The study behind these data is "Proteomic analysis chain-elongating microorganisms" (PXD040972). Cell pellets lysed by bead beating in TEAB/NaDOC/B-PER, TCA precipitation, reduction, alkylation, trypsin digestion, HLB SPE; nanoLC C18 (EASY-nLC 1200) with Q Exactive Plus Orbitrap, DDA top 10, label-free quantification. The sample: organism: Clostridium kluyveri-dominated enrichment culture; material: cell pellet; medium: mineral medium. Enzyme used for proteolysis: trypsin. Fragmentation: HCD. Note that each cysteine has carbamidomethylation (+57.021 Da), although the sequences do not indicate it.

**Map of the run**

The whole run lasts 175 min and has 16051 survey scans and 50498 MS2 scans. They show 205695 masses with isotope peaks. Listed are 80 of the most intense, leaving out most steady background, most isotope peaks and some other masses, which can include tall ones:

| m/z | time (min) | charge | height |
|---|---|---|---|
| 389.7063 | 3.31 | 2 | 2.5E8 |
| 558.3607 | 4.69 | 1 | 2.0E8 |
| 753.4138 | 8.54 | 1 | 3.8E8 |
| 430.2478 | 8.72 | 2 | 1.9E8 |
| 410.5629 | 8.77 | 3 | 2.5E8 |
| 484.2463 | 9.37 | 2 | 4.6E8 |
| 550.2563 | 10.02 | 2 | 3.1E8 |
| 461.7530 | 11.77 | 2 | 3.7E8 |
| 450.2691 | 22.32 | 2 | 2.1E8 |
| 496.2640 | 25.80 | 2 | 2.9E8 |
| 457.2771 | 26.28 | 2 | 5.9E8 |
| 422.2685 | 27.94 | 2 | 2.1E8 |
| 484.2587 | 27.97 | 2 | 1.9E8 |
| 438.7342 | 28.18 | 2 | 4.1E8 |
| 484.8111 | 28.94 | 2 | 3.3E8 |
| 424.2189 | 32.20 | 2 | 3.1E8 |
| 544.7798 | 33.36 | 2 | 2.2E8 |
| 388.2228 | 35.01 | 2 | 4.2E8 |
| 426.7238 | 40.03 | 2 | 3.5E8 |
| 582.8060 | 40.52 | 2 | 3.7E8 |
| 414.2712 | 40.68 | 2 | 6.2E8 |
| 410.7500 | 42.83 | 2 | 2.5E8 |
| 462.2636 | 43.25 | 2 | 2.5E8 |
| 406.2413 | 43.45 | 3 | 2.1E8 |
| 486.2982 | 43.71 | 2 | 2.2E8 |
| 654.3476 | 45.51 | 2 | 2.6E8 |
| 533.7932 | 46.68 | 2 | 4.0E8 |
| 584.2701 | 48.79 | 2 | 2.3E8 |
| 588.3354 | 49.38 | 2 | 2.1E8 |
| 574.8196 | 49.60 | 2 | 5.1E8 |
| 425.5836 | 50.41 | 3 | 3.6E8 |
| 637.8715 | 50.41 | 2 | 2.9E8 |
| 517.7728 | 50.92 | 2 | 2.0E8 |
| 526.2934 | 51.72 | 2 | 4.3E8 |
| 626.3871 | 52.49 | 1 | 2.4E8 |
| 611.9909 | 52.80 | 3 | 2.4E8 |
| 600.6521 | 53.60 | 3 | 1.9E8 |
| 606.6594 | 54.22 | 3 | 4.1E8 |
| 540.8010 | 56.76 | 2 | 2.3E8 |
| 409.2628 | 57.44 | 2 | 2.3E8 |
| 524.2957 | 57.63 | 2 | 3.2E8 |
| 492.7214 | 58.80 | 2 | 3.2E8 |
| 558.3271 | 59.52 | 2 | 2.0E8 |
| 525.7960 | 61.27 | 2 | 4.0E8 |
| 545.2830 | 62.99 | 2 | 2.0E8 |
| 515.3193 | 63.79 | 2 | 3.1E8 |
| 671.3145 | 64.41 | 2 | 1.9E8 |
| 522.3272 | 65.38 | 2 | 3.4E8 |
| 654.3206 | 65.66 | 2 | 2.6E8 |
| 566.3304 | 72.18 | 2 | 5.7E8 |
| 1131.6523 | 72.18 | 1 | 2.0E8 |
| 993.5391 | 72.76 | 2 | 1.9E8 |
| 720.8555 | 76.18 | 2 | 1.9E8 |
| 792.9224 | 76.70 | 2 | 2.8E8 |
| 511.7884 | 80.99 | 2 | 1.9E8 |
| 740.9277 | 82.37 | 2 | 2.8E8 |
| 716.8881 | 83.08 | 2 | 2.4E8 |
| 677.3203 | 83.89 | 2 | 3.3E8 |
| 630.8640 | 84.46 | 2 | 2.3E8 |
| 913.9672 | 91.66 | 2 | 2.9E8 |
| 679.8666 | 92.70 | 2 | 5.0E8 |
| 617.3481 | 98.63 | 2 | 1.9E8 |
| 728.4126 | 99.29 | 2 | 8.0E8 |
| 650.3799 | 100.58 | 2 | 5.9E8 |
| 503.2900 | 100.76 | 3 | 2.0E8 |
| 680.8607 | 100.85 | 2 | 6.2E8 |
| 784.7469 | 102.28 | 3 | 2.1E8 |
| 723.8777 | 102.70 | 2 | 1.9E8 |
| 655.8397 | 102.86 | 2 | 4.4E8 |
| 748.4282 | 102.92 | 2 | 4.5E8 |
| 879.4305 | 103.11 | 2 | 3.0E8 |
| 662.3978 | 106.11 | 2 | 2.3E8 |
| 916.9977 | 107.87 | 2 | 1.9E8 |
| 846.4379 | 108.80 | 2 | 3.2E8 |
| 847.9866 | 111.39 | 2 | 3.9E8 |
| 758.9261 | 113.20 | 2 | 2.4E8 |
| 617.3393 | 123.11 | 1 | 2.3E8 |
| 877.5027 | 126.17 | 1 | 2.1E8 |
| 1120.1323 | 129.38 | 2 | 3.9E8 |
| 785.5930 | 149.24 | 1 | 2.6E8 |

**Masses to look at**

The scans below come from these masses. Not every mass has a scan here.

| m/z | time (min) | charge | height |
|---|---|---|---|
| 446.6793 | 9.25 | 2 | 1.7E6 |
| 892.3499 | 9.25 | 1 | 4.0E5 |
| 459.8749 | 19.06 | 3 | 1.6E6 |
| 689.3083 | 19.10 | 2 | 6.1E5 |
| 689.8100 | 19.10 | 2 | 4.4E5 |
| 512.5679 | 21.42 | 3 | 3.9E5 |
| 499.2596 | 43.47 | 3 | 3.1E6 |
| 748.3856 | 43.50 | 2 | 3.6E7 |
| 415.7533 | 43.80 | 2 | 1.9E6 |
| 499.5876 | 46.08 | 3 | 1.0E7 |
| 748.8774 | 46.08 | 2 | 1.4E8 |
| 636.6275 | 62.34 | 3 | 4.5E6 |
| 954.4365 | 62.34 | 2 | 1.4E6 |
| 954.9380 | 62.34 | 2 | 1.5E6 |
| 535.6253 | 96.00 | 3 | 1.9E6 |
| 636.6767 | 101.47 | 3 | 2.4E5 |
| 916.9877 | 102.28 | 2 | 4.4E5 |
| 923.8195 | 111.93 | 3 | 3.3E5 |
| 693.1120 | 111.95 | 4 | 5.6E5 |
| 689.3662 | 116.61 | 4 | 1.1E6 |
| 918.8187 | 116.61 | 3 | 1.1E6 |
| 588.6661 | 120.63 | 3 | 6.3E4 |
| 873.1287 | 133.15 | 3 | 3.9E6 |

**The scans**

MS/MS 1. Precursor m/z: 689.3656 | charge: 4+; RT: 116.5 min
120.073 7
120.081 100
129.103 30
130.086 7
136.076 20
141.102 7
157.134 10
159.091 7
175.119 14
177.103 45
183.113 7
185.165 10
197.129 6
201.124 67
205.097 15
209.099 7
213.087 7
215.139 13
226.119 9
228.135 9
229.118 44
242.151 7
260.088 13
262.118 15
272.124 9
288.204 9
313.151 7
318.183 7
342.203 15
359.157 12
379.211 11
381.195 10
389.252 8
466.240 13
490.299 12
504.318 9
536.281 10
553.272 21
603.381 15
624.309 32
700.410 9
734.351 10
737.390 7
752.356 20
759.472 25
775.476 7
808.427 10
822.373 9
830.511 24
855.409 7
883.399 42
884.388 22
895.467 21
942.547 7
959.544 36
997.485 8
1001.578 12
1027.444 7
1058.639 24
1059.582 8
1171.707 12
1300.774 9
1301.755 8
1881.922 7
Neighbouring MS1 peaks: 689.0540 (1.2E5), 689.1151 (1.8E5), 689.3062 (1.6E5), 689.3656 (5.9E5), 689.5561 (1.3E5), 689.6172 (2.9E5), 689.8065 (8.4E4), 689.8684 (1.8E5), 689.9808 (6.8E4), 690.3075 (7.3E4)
Fragment matches: 389.252 is y3 | 490.299 is y4 | 603.381 is y5 | 759.472 is y7 | 830.511 is y8 | 959.544 is y9 | 1171.707 is y11 | 700.410 is y13(2+) | 229.118 is b2 | 536.281 is b5 | 752.356 is b7 | 883.399 is b8 | 129.103 is y1-H2O | 130.086 is y1-NH3 | 734.351 is b7-H2O | 201.124 is a2 | 228.135 is int AGV | 260.088 is int SDG | 272.124 is int DGV | 342.203 is int VEL | 359.157 is int SDGV
What it could be: {"DLGIHSEMISDGVVELVEAGVITNKK as its M+1 isotope": 0.99}

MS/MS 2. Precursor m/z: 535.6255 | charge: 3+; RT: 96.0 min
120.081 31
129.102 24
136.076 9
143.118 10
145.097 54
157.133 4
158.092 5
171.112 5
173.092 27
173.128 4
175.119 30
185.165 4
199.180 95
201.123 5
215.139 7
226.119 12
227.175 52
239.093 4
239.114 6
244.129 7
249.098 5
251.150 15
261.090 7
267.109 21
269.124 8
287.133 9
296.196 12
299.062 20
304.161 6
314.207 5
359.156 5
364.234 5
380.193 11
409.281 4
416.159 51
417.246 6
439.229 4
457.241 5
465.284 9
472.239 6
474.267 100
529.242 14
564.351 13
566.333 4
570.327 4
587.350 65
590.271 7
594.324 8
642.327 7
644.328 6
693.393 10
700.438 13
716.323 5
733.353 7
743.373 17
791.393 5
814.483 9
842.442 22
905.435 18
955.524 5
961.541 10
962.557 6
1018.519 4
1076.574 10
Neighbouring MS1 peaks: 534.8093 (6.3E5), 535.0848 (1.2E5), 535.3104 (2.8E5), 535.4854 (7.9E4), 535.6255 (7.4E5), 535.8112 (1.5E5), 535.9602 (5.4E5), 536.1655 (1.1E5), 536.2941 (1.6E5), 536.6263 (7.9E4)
Fragment matches: 175.119 is y1 | 304.161 is y2 | 417.246 is y3 | 474.267 is y4 | 587.350 is y5 | 700.438 is y6 | 814.483 is y7 | 961.541 is y8 | 1076.574 is y9 | 173.092 is b2 | 644.328 is b6 | 791.393 is b7 | 905.435 is b8 | 1018.519 is b9 | 158.092 is y1-NH3 | 287.133 is y2-NH3 | 457.241 is y4-NH3 | 570.327 is y5-NH3 | 594.324 is y10-NH3(2+) | 145.097 is a2 | 143.118 is int LG-CO | 171.112 is int LG | 199.180 is int IL-CO | 227.175 is int IL | 244.129 is int DK | 359.156 is int DKN(+0.98) | 472.239 is int LDKN(+0.98) | 120.081 is immonium F
What it could be: {"TALDKN(+0.98)FNILGIER": 0.98}

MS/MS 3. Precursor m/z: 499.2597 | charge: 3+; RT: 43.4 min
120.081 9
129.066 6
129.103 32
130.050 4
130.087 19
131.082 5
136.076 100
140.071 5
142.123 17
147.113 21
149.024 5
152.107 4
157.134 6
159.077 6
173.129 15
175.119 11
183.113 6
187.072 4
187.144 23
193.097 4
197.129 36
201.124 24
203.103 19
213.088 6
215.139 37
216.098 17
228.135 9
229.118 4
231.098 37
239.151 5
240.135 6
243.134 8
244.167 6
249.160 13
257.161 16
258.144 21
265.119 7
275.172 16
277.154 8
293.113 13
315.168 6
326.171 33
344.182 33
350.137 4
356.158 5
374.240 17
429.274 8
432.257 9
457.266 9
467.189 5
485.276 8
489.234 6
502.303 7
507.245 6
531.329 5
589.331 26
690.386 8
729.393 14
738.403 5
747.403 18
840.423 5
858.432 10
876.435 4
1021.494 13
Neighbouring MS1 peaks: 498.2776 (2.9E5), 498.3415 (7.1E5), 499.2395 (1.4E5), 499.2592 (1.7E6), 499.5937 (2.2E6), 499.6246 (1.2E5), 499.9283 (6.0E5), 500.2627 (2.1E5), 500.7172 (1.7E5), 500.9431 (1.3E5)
Fragment matches: 147.113 is y1 | 275.172 is y2 | 374.240 is y3 | 502.303 is y4 | 589.331 is y5 | 690.386 is y6 | 747.403 is y7 | 876.435 is y8 | 215.139 is b2 | 344.182 is b3 | 457.266 is b4 | 129.103 is y1-H2O | 130.087 is y1-NH3 | 257.161 is y2-H2O | 258.144 is y2-NH3 | 485.276 is y4-NH3 | 729.393 is y7-H2O | 858.432 is y8-H2O | 1021.494 is y9-H2O | 197.129 is b2-H2O | 326.171 is b3-H2O | 187.144 is a2 | 429.274 is a4 | 131.082 is int GT-CO | 159.077 is int GT | 187.072 is int EG | 203.103 is int TE-CO | 213.088 is int TE-H2O | 216.098 is int SQ | 228.135 is int QV | 231.098 is int TE | 243.134 is int EI | 249.160 is int IY-CO | 265.119 is int YE-CO | 277.154 is int IY | 293.113 is int YE | 315.168 is int SQV | 350.137 is int YEG | 507.245 is int TEIY | 136.076 is immonium Y
What it could be: {"ITEIYEGTSQVQK": 0.99}

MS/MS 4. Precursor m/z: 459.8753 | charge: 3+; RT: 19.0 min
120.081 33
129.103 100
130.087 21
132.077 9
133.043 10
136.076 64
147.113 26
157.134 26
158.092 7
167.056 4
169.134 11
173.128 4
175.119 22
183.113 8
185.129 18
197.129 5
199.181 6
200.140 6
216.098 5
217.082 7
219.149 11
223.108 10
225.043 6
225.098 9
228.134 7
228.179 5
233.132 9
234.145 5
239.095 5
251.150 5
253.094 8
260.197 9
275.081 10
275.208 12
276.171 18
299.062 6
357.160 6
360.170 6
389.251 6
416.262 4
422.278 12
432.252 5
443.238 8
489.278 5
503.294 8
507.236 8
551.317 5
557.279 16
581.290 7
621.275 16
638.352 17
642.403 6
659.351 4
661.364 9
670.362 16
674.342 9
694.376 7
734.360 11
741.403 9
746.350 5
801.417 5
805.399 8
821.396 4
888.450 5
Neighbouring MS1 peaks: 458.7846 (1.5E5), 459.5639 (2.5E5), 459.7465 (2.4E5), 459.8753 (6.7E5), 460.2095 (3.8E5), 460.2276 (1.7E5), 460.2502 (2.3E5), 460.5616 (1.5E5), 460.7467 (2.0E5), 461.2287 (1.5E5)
Fragment matches: 147.113 is y1 | 275.208 is y2 | 422.278 is y3 | 551.317 is y4 | 638.352 is y5 | 801.417 is y6 | 888.450 is y7 | 275.081 is b2 | 129.103 is y1-H2O | 130.087 is y1-NH3 | 120.081 is immonium F | 133.043 is immonium C(cam) | 136.076 is immonium Y
What it could be: {"NCNTSYSEFKK": 0.99}

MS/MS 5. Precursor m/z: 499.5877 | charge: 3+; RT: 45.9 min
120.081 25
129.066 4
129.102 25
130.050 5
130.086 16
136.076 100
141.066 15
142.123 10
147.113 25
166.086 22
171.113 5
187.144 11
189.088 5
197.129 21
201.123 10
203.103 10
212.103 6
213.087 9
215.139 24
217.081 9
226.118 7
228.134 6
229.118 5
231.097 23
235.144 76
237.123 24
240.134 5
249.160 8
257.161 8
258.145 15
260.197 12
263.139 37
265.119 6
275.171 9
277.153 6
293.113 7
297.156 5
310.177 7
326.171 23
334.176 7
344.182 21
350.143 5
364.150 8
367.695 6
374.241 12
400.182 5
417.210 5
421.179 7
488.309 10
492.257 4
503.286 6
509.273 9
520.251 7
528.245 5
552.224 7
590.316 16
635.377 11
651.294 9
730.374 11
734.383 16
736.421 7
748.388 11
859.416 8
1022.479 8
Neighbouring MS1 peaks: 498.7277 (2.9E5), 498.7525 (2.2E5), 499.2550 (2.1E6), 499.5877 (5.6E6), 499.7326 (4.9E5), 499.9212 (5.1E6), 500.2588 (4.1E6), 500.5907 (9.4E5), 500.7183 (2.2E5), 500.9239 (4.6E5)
Against scan 3, this peptide measures about 0.98 Da heavier. The peaks in common include scan 3's b2, b3, y1, y2 and y3. Moved by the same mass: scan 3's y4 to 503.286, y5 to 590.316, y7 to 748.388.
Fragment matches: 147.113 is y1 | 275.171 is y2 | 374.241 is y3 | 503.286 is y4 | 590.316 is y5 | 748.388 is y7 | 215.139 is b2 | 344.182 is b3 | 129.102 is y1-H2O | 130.086 is y1-NH3 | 257.161 is y2-H2O | 258.145 is y2-NH3 | 730.374 is y7-H2O | 859.416 is y8-H2O | 1022.479 is y9-H2O | 197.129 is b2-H2O | 326.171 is b3-H2O | 187.144 is a2 | 136.076 is immonium Y
What it could be: {"ITEIYEGTSQ(+0.98)VQK": 0.99}

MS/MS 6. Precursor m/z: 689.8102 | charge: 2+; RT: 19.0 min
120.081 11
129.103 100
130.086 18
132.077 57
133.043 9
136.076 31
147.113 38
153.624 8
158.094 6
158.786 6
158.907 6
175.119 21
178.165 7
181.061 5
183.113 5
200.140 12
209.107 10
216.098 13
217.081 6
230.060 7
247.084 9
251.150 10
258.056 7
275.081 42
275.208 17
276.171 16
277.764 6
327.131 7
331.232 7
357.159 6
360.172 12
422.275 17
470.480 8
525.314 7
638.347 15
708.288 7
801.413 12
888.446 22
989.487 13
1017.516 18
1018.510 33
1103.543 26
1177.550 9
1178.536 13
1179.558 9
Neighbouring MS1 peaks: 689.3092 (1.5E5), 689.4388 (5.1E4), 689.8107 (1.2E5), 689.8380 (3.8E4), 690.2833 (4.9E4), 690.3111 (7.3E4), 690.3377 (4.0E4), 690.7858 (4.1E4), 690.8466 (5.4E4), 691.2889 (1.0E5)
Fragment matches: 147.113 is y1 | 275.208 is y2 | 422.275 is y3 | 638.347 is y5 | 801.413 is y6 | 888.446 is y7 | 989.487 is y8 | 1103.543 is y9 | 275.081 is b2 | 129.103 is y1-H2O | 130.086 is y1-NH3 | 258.056 is b2-NH3 | 247.084 is a2 | 120.081 is immonium F | 133.043 is immonium C(cam) | 136.076 is immonium Y
What it could be: {"NCNTSYSEFKK as its M+1 isotope": 0.99}

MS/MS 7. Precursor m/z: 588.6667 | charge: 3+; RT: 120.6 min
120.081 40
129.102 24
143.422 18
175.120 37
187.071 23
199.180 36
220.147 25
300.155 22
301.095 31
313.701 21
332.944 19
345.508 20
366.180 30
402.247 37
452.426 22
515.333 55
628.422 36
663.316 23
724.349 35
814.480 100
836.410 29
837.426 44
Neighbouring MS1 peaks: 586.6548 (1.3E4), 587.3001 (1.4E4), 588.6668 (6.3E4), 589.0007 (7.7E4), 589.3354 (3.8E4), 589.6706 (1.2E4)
Fragment matches: 175.120 is y1 | 402.247 is y3 | 515.333 is y4 | 628.422 is y5 | 814.480 is y7 | 366.180 is b3 | 724.349 is b6 | 837.426 is b7 | 187.071 is int GE | 300.155 is int IGE
What it could be: {"LDHLMNLIGELIINR": 0.99}

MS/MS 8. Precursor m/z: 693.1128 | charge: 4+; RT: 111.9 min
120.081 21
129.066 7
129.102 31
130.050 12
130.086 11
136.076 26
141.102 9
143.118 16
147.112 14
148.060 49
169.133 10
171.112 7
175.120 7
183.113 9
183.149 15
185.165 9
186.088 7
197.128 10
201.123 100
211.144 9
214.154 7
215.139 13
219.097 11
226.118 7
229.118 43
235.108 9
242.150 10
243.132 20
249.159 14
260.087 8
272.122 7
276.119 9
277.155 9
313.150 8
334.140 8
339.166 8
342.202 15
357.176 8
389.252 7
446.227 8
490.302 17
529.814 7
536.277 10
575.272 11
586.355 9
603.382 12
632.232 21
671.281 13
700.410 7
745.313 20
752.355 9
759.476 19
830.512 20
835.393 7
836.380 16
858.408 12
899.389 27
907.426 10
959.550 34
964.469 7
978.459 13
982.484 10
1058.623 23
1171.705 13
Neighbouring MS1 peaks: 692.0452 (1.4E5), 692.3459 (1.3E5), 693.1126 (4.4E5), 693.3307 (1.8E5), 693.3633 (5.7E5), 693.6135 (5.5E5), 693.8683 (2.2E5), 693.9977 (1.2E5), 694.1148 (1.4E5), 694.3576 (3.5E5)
Fragment matches: 147.112 is y1 | 389.252 is y3 | 490.302 is y4 | 603.382 is y5 | 759.476 is y7 | 830.512 is y8 | 959.550 is y9 | 1058.623 is y10 | 529.814 is y10(2+) | 1171.705 is y11 | 586.355 is y11(2+) | 700.410 is y13(2+) | 229.118 is b2 | 536.277 is b5 | 752.355 is b7 | 899.389 is b8 | 129.102 is y1-H2O | 130.086 is y1-NH3 | 835.393 is b8-CH4SO | 201.123 is a2 | 129.066 is int AG | 143.118 is int LG-CO | 171.112 is int LG | 197.128 is int IT-H2O | 215.139 is int IT | 243.132 is int EL | 260.087 is int SDG | 272.122 is int DGV | 342.202 is int VEL | 357.176 is int VEAG
What it could be: {"DLGIHSEM(+15.99)ISDGVVELVEAGVITNKK": 0.99}

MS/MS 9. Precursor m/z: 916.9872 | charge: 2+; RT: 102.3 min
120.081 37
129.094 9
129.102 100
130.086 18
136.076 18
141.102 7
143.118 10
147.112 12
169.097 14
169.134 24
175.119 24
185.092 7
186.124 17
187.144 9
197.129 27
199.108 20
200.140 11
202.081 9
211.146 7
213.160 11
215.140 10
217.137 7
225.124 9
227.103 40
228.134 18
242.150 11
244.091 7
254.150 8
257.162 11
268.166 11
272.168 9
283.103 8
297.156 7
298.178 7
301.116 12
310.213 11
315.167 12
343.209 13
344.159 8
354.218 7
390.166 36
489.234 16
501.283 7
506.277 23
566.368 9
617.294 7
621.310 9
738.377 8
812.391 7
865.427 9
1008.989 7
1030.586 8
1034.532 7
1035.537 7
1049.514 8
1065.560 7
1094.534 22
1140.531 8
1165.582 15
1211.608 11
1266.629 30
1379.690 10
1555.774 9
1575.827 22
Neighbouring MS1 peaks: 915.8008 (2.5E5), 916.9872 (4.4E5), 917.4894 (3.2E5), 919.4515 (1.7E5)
Fragment matches: 175.119 is y1 | 506.277 is y4 | 621.310 is y5 | 865.427 is y7 | 1094.534 is y9 | 1165.582 is y10 | 1266.629 is y11 | 1379.690 is y12 | 1575.827 is y14 | 257.162 is b3 | 354.218 is b4 | 566.368 is b6 | 310.213 is int PVI
What it could be: {"AGKPVITATQMLDSMIR as its M+1 isotope": 0.99}

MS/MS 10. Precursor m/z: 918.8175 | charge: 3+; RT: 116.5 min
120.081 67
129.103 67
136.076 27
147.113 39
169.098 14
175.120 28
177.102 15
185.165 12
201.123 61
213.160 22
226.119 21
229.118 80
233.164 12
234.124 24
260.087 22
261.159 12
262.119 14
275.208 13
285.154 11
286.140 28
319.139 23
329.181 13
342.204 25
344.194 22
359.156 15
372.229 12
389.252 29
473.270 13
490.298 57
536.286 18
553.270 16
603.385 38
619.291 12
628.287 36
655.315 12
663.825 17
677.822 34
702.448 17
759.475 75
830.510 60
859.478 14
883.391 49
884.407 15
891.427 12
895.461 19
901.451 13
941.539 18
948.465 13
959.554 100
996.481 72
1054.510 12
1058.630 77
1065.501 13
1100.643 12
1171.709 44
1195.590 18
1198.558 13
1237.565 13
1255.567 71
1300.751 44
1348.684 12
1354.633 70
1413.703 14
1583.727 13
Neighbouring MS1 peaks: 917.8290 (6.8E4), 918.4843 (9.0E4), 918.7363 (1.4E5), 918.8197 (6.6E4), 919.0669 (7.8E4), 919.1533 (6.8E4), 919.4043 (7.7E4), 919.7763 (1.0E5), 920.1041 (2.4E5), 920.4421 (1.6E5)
Fragment matches: 147.113 is y1 | 275.208 is y2 | 389.252 is y3 | 490.298 is y4 | 603.385 is y5 | 702.448 is y6 | 759.475 is y7 | 830.510 is y8 | 959.554 is y9 | 1058.630 is y10 | 1171.709 is y11 | 1300.751 is y12 | 229.118 is b2 | 286.140 is b3 | 536.286 is b5 | 883.391 is b8 | 996.481 is b9 | 1198.558 is b11 | 1255.567 is b12 | 628.287 is b12(2+) | 1354.633 is b13 | 677.822 is b13(2+) | 129.103 is y1-H2O | 372.229 is y3-NH3 | 473.270 is y4-NH3 | 941.539 is y9-H2O | 1065.501 is b10-H2O | 1237.565 is b12-H2O | 619.291 is b12-H2O(2+) | 201.123 is a2 | 185.165 is int LV-CO | 213.160 is int LV | 260.087 is int SDG | 329.181 is int ITN | 342.204 is int VEL | 344.194 is int TNK | 359.156 is int SDGV
What it could be: {"DLGIHSEMISDGVVELVEAGVITNKK as its M+1 isotope": 0.99}

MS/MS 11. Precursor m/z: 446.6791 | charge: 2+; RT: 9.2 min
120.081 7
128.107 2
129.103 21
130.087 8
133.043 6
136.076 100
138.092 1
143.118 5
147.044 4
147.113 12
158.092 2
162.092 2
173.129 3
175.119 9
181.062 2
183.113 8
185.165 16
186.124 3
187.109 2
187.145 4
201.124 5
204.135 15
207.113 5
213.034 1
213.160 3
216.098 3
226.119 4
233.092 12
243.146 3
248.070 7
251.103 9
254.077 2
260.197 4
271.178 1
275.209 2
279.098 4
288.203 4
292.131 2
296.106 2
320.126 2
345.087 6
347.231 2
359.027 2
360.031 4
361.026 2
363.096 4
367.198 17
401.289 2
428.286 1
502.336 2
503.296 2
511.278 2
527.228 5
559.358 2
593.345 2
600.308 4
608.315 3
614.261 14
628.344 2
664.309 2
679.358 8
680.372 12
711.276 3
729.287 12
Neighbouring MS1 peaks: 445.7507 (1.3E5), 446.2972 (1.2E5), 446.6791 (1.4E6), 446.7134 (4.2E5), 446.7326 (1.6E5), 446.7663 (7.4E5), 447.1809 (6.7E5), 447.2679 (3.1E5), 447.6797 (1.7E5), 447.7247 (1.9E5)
Fragment matches: 147.113 is y1 | 204.135 is y2 | 367.198 is y3 | 527.228 is y4 | 614.261 is y5 | 729.287 is y6 | 279.098 is b2 | 129.103 is y1-H2O | 130.087 is y1-NH3 | 186.124 is y2-H2O | 187.109 is y2-NH3 | 711.276 is y6-H2O | 251.103 is a2 | 248.070 is int SC | 345.087 is int DSC-H2O | 363.096 is int DSC | 133.043 is immonium C(cam) | 136.076 is immonium Y
What it could be: {"YDSCYGK": 0.99}

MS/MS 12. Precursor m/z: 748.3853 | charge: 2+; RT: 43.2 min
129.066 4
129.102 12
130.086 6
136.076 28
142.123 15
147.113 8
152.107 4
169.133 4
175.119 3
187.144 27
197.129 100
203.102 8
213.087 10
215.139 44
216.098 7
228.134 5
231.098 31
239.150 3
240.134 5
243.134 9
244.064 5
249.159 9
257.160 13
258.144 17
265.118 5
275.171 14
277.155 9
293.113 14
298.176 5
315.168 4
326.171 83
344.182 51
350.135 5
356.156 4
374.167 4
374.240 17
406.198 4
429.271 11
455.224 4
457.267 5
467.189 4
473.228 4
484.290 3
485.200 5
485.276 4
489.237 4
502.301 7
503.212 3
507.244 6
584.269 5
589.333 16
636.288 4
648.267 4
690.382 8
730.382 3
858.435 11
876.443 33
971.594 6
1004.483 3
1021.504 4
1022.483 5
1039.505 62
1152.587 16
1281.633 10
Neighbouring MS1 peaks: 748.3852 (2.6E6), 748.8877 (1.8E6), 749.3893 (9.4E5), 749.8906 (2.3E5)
Same neutral mass as scan 3, in a different charge state and at about the same time. Shared peaks include that scan's b4, y1, y2, y3, y4, y5, y6 and y8.
Fragment matches: 147.113 is y1 | 275.171 is y2 | 374.240 is y3 | 502.301 is y4 | 589.333 is y5 | 690.382 is y6 | 876.443 is y8 | 1039.505 is y9 | 1152.587 is y10 | 1281.633 is y11 | 215.139 is b2 | 344.182 is b3 | 457.267 is b4 | 129.102 is y1-H2O | 130.086 is y1-NH3 | 257.160 is y2-H2O | 258.144 is y2-NH3 | 484.290 is y4-H2O | 485.276 is y4-NH3 | 858.435 is y8-H2O | 1021.504 is y9-H2O | 1022.483 is y9-NH3 | 197.129 is b2-H2O | 326.171 is b3-H2O | 187.144 is a2 | 429.271 is a4 | 203.102 is int TE-CO | 213.087 is int TE-H2O | 216.098 is int SQ | 228.134 is int QV | 231.098 is int TE | 243.134 is int EI | 249.159 is int IY-CO | 265.118 is int YE-CO | 277.155 is int IY | 293.113 is int YE | 315.168 is int SQV | 350.135 is int YEG | 374.167 is int GTSQ | 406.198 is int EIY | 507.244 is int TEIY | 136.076 is immonium Y
What it could be: {"ITEIYEGTSQVQK": 0.99}

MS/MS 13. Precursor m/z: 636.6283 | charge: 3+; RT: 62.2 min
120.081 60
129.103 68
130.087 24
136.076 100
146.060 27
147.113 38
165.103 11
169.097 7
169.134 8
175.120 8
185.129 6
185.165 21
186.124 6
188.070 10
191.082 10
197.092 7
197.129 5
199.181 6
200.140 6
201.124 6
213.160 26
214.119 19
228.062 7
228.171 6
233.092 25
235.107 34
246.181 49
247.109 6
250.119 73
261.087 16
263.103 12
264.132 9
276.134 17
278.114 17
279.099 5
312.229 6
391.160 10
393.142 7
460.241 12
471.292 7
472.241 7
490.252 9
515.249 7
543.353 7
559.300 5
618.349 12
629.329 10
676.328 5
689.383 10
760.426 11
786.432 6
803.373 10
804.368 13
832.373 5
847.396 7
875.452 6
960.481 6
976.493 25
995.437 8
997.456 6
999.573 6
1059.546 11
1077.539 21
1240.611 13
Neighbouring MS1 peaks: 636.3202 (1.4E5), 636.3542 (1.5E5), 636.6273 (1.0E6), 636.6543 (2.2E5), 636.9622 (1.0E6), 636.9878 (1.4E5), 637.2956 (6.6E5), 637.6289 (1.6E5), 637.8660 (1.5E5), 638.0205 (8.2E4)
Fragment matches: 147.113 is y1 | 246.181 is y2 | 490.252 is y4 | 618.349 is y5 | 689.383 is y6 | 760.426 is y7 | 875.452 is y8 | 976.493 is y9 | 1077.539 is y10 | 1240.611 is y11 | 278.114 is b2 | 393.142 is b3 | 129.103 is y1-H2O | 130.087 is y1-NH3 | 228.171 is y2-H2O | 472.241 is y4-H2O | 1059.546 is y10-H2O | 676.328 is y12-NH3(2+) | 261.087 is b2-NH3 | 250.119 is a2 | 200.140 is int AK | 235.107 is int DF-CO | 263.103 is int DF | 276.134 is int FQ | 279.099 is int YD | 391.160 is int DFQ | 120.081 is immonium F | 136.076 is immonium Y
What it could be: {"NYDFQYTTDAAKEDVK": 0.99}

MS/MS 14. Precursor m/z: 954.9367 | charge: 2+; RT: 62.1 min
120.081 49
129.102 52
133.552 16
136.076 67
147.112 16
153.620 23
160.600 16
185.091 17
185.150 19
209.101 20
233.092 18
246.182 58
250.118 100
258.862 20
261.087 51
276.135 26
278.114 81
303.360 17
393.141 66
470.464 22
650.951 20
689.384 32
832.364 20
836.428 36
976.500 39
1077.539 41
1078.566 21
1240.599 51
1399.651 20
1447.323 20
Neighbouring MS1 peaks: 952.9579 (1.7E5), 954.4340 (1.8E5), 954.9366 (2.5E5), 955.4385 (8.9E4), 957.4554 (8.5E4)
Fragment matches: 147.112 is y1 | 246.182 is y2 | 689.384 is y6 | 976.500 is y9 | 1077.539 is y10 | 1240.599 is y11 | 278.114 is b2 | 393.141 is b3 | 129.102 is y1-H2O | 261.087 is b2-NH3 | 250.118 is a2 | 276.135 is int FQ | 120.081 is immonium F | 136.076 is immonium Y
What it could be: {"NYDFQYTTDAAKEDVK as its M+1 isotope": 0.99}

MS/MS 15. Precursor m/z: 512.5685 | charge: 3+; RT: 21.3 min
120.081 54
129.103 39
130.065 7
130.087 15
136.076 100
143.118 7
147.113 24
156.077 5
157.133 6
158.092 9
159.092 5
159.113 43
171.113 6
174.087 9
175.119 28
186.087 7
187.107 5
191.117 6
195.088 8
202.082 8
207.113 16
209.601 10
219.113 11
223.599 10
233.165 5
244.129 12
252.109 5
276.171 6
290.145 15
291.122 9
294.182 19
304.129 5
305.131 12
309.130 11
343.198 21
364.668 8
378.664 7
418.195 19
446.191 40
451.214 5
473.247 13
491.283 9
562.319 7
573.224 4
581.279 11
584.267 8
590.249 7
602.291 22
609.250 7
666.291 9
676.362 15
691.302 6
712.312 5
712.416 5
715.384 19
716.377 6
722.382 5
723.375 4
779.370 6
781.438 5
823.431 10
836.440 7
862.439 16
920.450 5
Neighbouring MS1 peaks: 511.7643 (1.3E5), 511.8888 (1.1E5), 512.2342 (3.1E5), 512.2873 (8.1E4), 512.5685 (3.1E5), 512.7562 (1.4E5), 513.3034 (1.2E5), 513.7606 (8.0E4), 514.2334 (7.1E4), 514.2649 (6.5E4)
Fragment matches: 175.119 is y1 | 276.171 is y2 | 666.291 is y5 | 779.370 is y6 | 195.088 is b2 | 309.130 is b3 | 446.191 is b4 | 223.599 is b4(2+) | 609.250 is b5 | 305.131 is b5(2+) | 378.664 is b6(2+) | 158.092 is y1-NH3 | 473.247 is y4-CH4SO | 602.291 is y5-CH4SO | 862.439 is y7-CH4SO | 291.122 is b3-H2O | 418.195 is a4 | 120.081 is immonium F | 136.076 is immonium Y
What it could be: {"HGNHYFIEM(+15.99)NTR as its M+1 isotope": 0.99}

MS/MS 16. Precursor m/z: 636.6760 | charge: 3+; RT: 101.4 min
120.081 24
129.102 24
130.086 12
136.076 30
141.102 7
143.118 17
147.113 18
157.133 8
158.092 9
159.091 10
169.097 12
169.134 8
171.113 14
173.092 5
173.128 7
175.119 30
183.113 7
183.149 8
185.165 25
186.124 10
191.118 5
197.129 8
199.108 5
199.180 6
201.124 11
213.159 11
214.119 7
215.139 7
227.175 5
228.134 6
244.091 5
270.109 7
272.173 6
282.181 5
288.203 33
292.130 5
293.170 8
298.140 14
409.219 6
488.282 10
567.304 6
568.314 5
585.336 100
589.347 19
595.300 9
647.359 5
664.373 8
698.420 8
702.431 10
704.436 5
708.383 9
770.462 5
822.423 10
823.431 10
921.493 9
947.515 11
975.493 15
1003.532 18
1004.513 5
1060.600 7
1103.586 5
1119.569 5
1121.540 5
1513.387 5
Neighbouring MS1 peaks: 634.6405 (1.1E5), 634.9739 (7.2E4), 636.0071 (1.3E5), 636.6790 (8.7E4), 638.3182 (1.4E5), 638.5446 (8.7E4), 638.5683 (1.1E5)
Fragment matches: 175.119 is y1 | 288.203 is y2 | 488.282 is y4 | 585.336 is y5 | 293.170 is y5(2+) | 698.420 is y6 | 409.219 is b4 | 595.300 is b5 | 708.383 is b6 | 822.423 is b7 | 921.493 is b8 | 158.092 is y1-NH3 | 568.314 is y5-NH3 | 647.359 is y12-H2O(2+) | 567.304 is a5 | 282.181 is int AIP | 298.140 is int PAE | 159.091 is immonium W | 823.431 is b7 M+1
What it could be: {"GTLHWINVDTAIPAEIR as its M+2 isotope": 0.99}

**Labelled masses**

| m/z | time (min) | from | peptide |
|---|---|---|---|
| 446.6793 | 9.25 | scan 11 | YDSCYGK |
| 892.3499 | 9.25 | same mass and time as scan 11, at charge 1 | YDSCYGK |
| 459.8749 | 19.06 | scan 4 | NCNTSYSEFKK |
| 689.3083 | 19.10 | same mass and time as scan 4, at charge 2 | NCNTSYSEFKK |
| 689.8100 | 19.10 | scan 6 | NCNTSYSEFKK as its M+1 isotope |
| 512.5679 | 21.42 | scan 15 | HGNHYFIEM(+15.99)NTR as its M+1 isotope |
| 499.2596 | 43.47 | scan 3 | ITEIYEGTSQVQK |
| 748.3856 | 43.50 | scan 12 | ITEIYEGTSQVQK |
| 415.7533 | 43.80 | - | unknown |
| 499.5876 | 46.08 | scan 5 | ITEIYEGTSQ(+0.98)VQK |
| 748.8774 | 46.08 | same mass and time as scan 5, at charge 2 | ITEIYEGTSQ(+0.98)VQK |
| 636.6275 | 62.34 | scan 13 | NYDFQYTTDAAKEDVK |
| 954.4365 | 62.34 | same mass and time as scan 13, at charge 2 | NYDFQYTTDAAKEDVK |
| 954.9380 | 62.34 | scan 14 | NYDFQYTTDAAKEDVK as its M+1 isotope |
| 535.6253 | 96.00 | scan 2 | TALDKN(+0.98)FNILGIER |
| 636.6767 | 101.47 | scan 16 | GTLHWINVDTAIPAEIR as its M+2 isotope |
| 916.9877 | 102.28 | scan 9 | AGKPVITATQMLDSMIR as its M+1 isotope |
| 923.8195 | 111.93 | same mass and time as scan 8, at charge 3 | DLGIHSEM(+15.99)ISDGVVELVEAGVITNKK |
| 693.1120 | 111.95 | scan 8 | DLGIHSEM(+15.99)ISDGVVELVEAGVITNKK |
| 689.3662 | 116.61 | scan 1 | DLGIHSEMISDGVVELVEAGVITNKK as its M+1 isotope |
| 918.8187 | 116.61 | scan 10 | DLGIHSEMISDGVVELVEAGVITNKK as its M+1 isotope |
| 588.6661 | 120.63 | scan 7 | LDHLMNLIGELIINR |
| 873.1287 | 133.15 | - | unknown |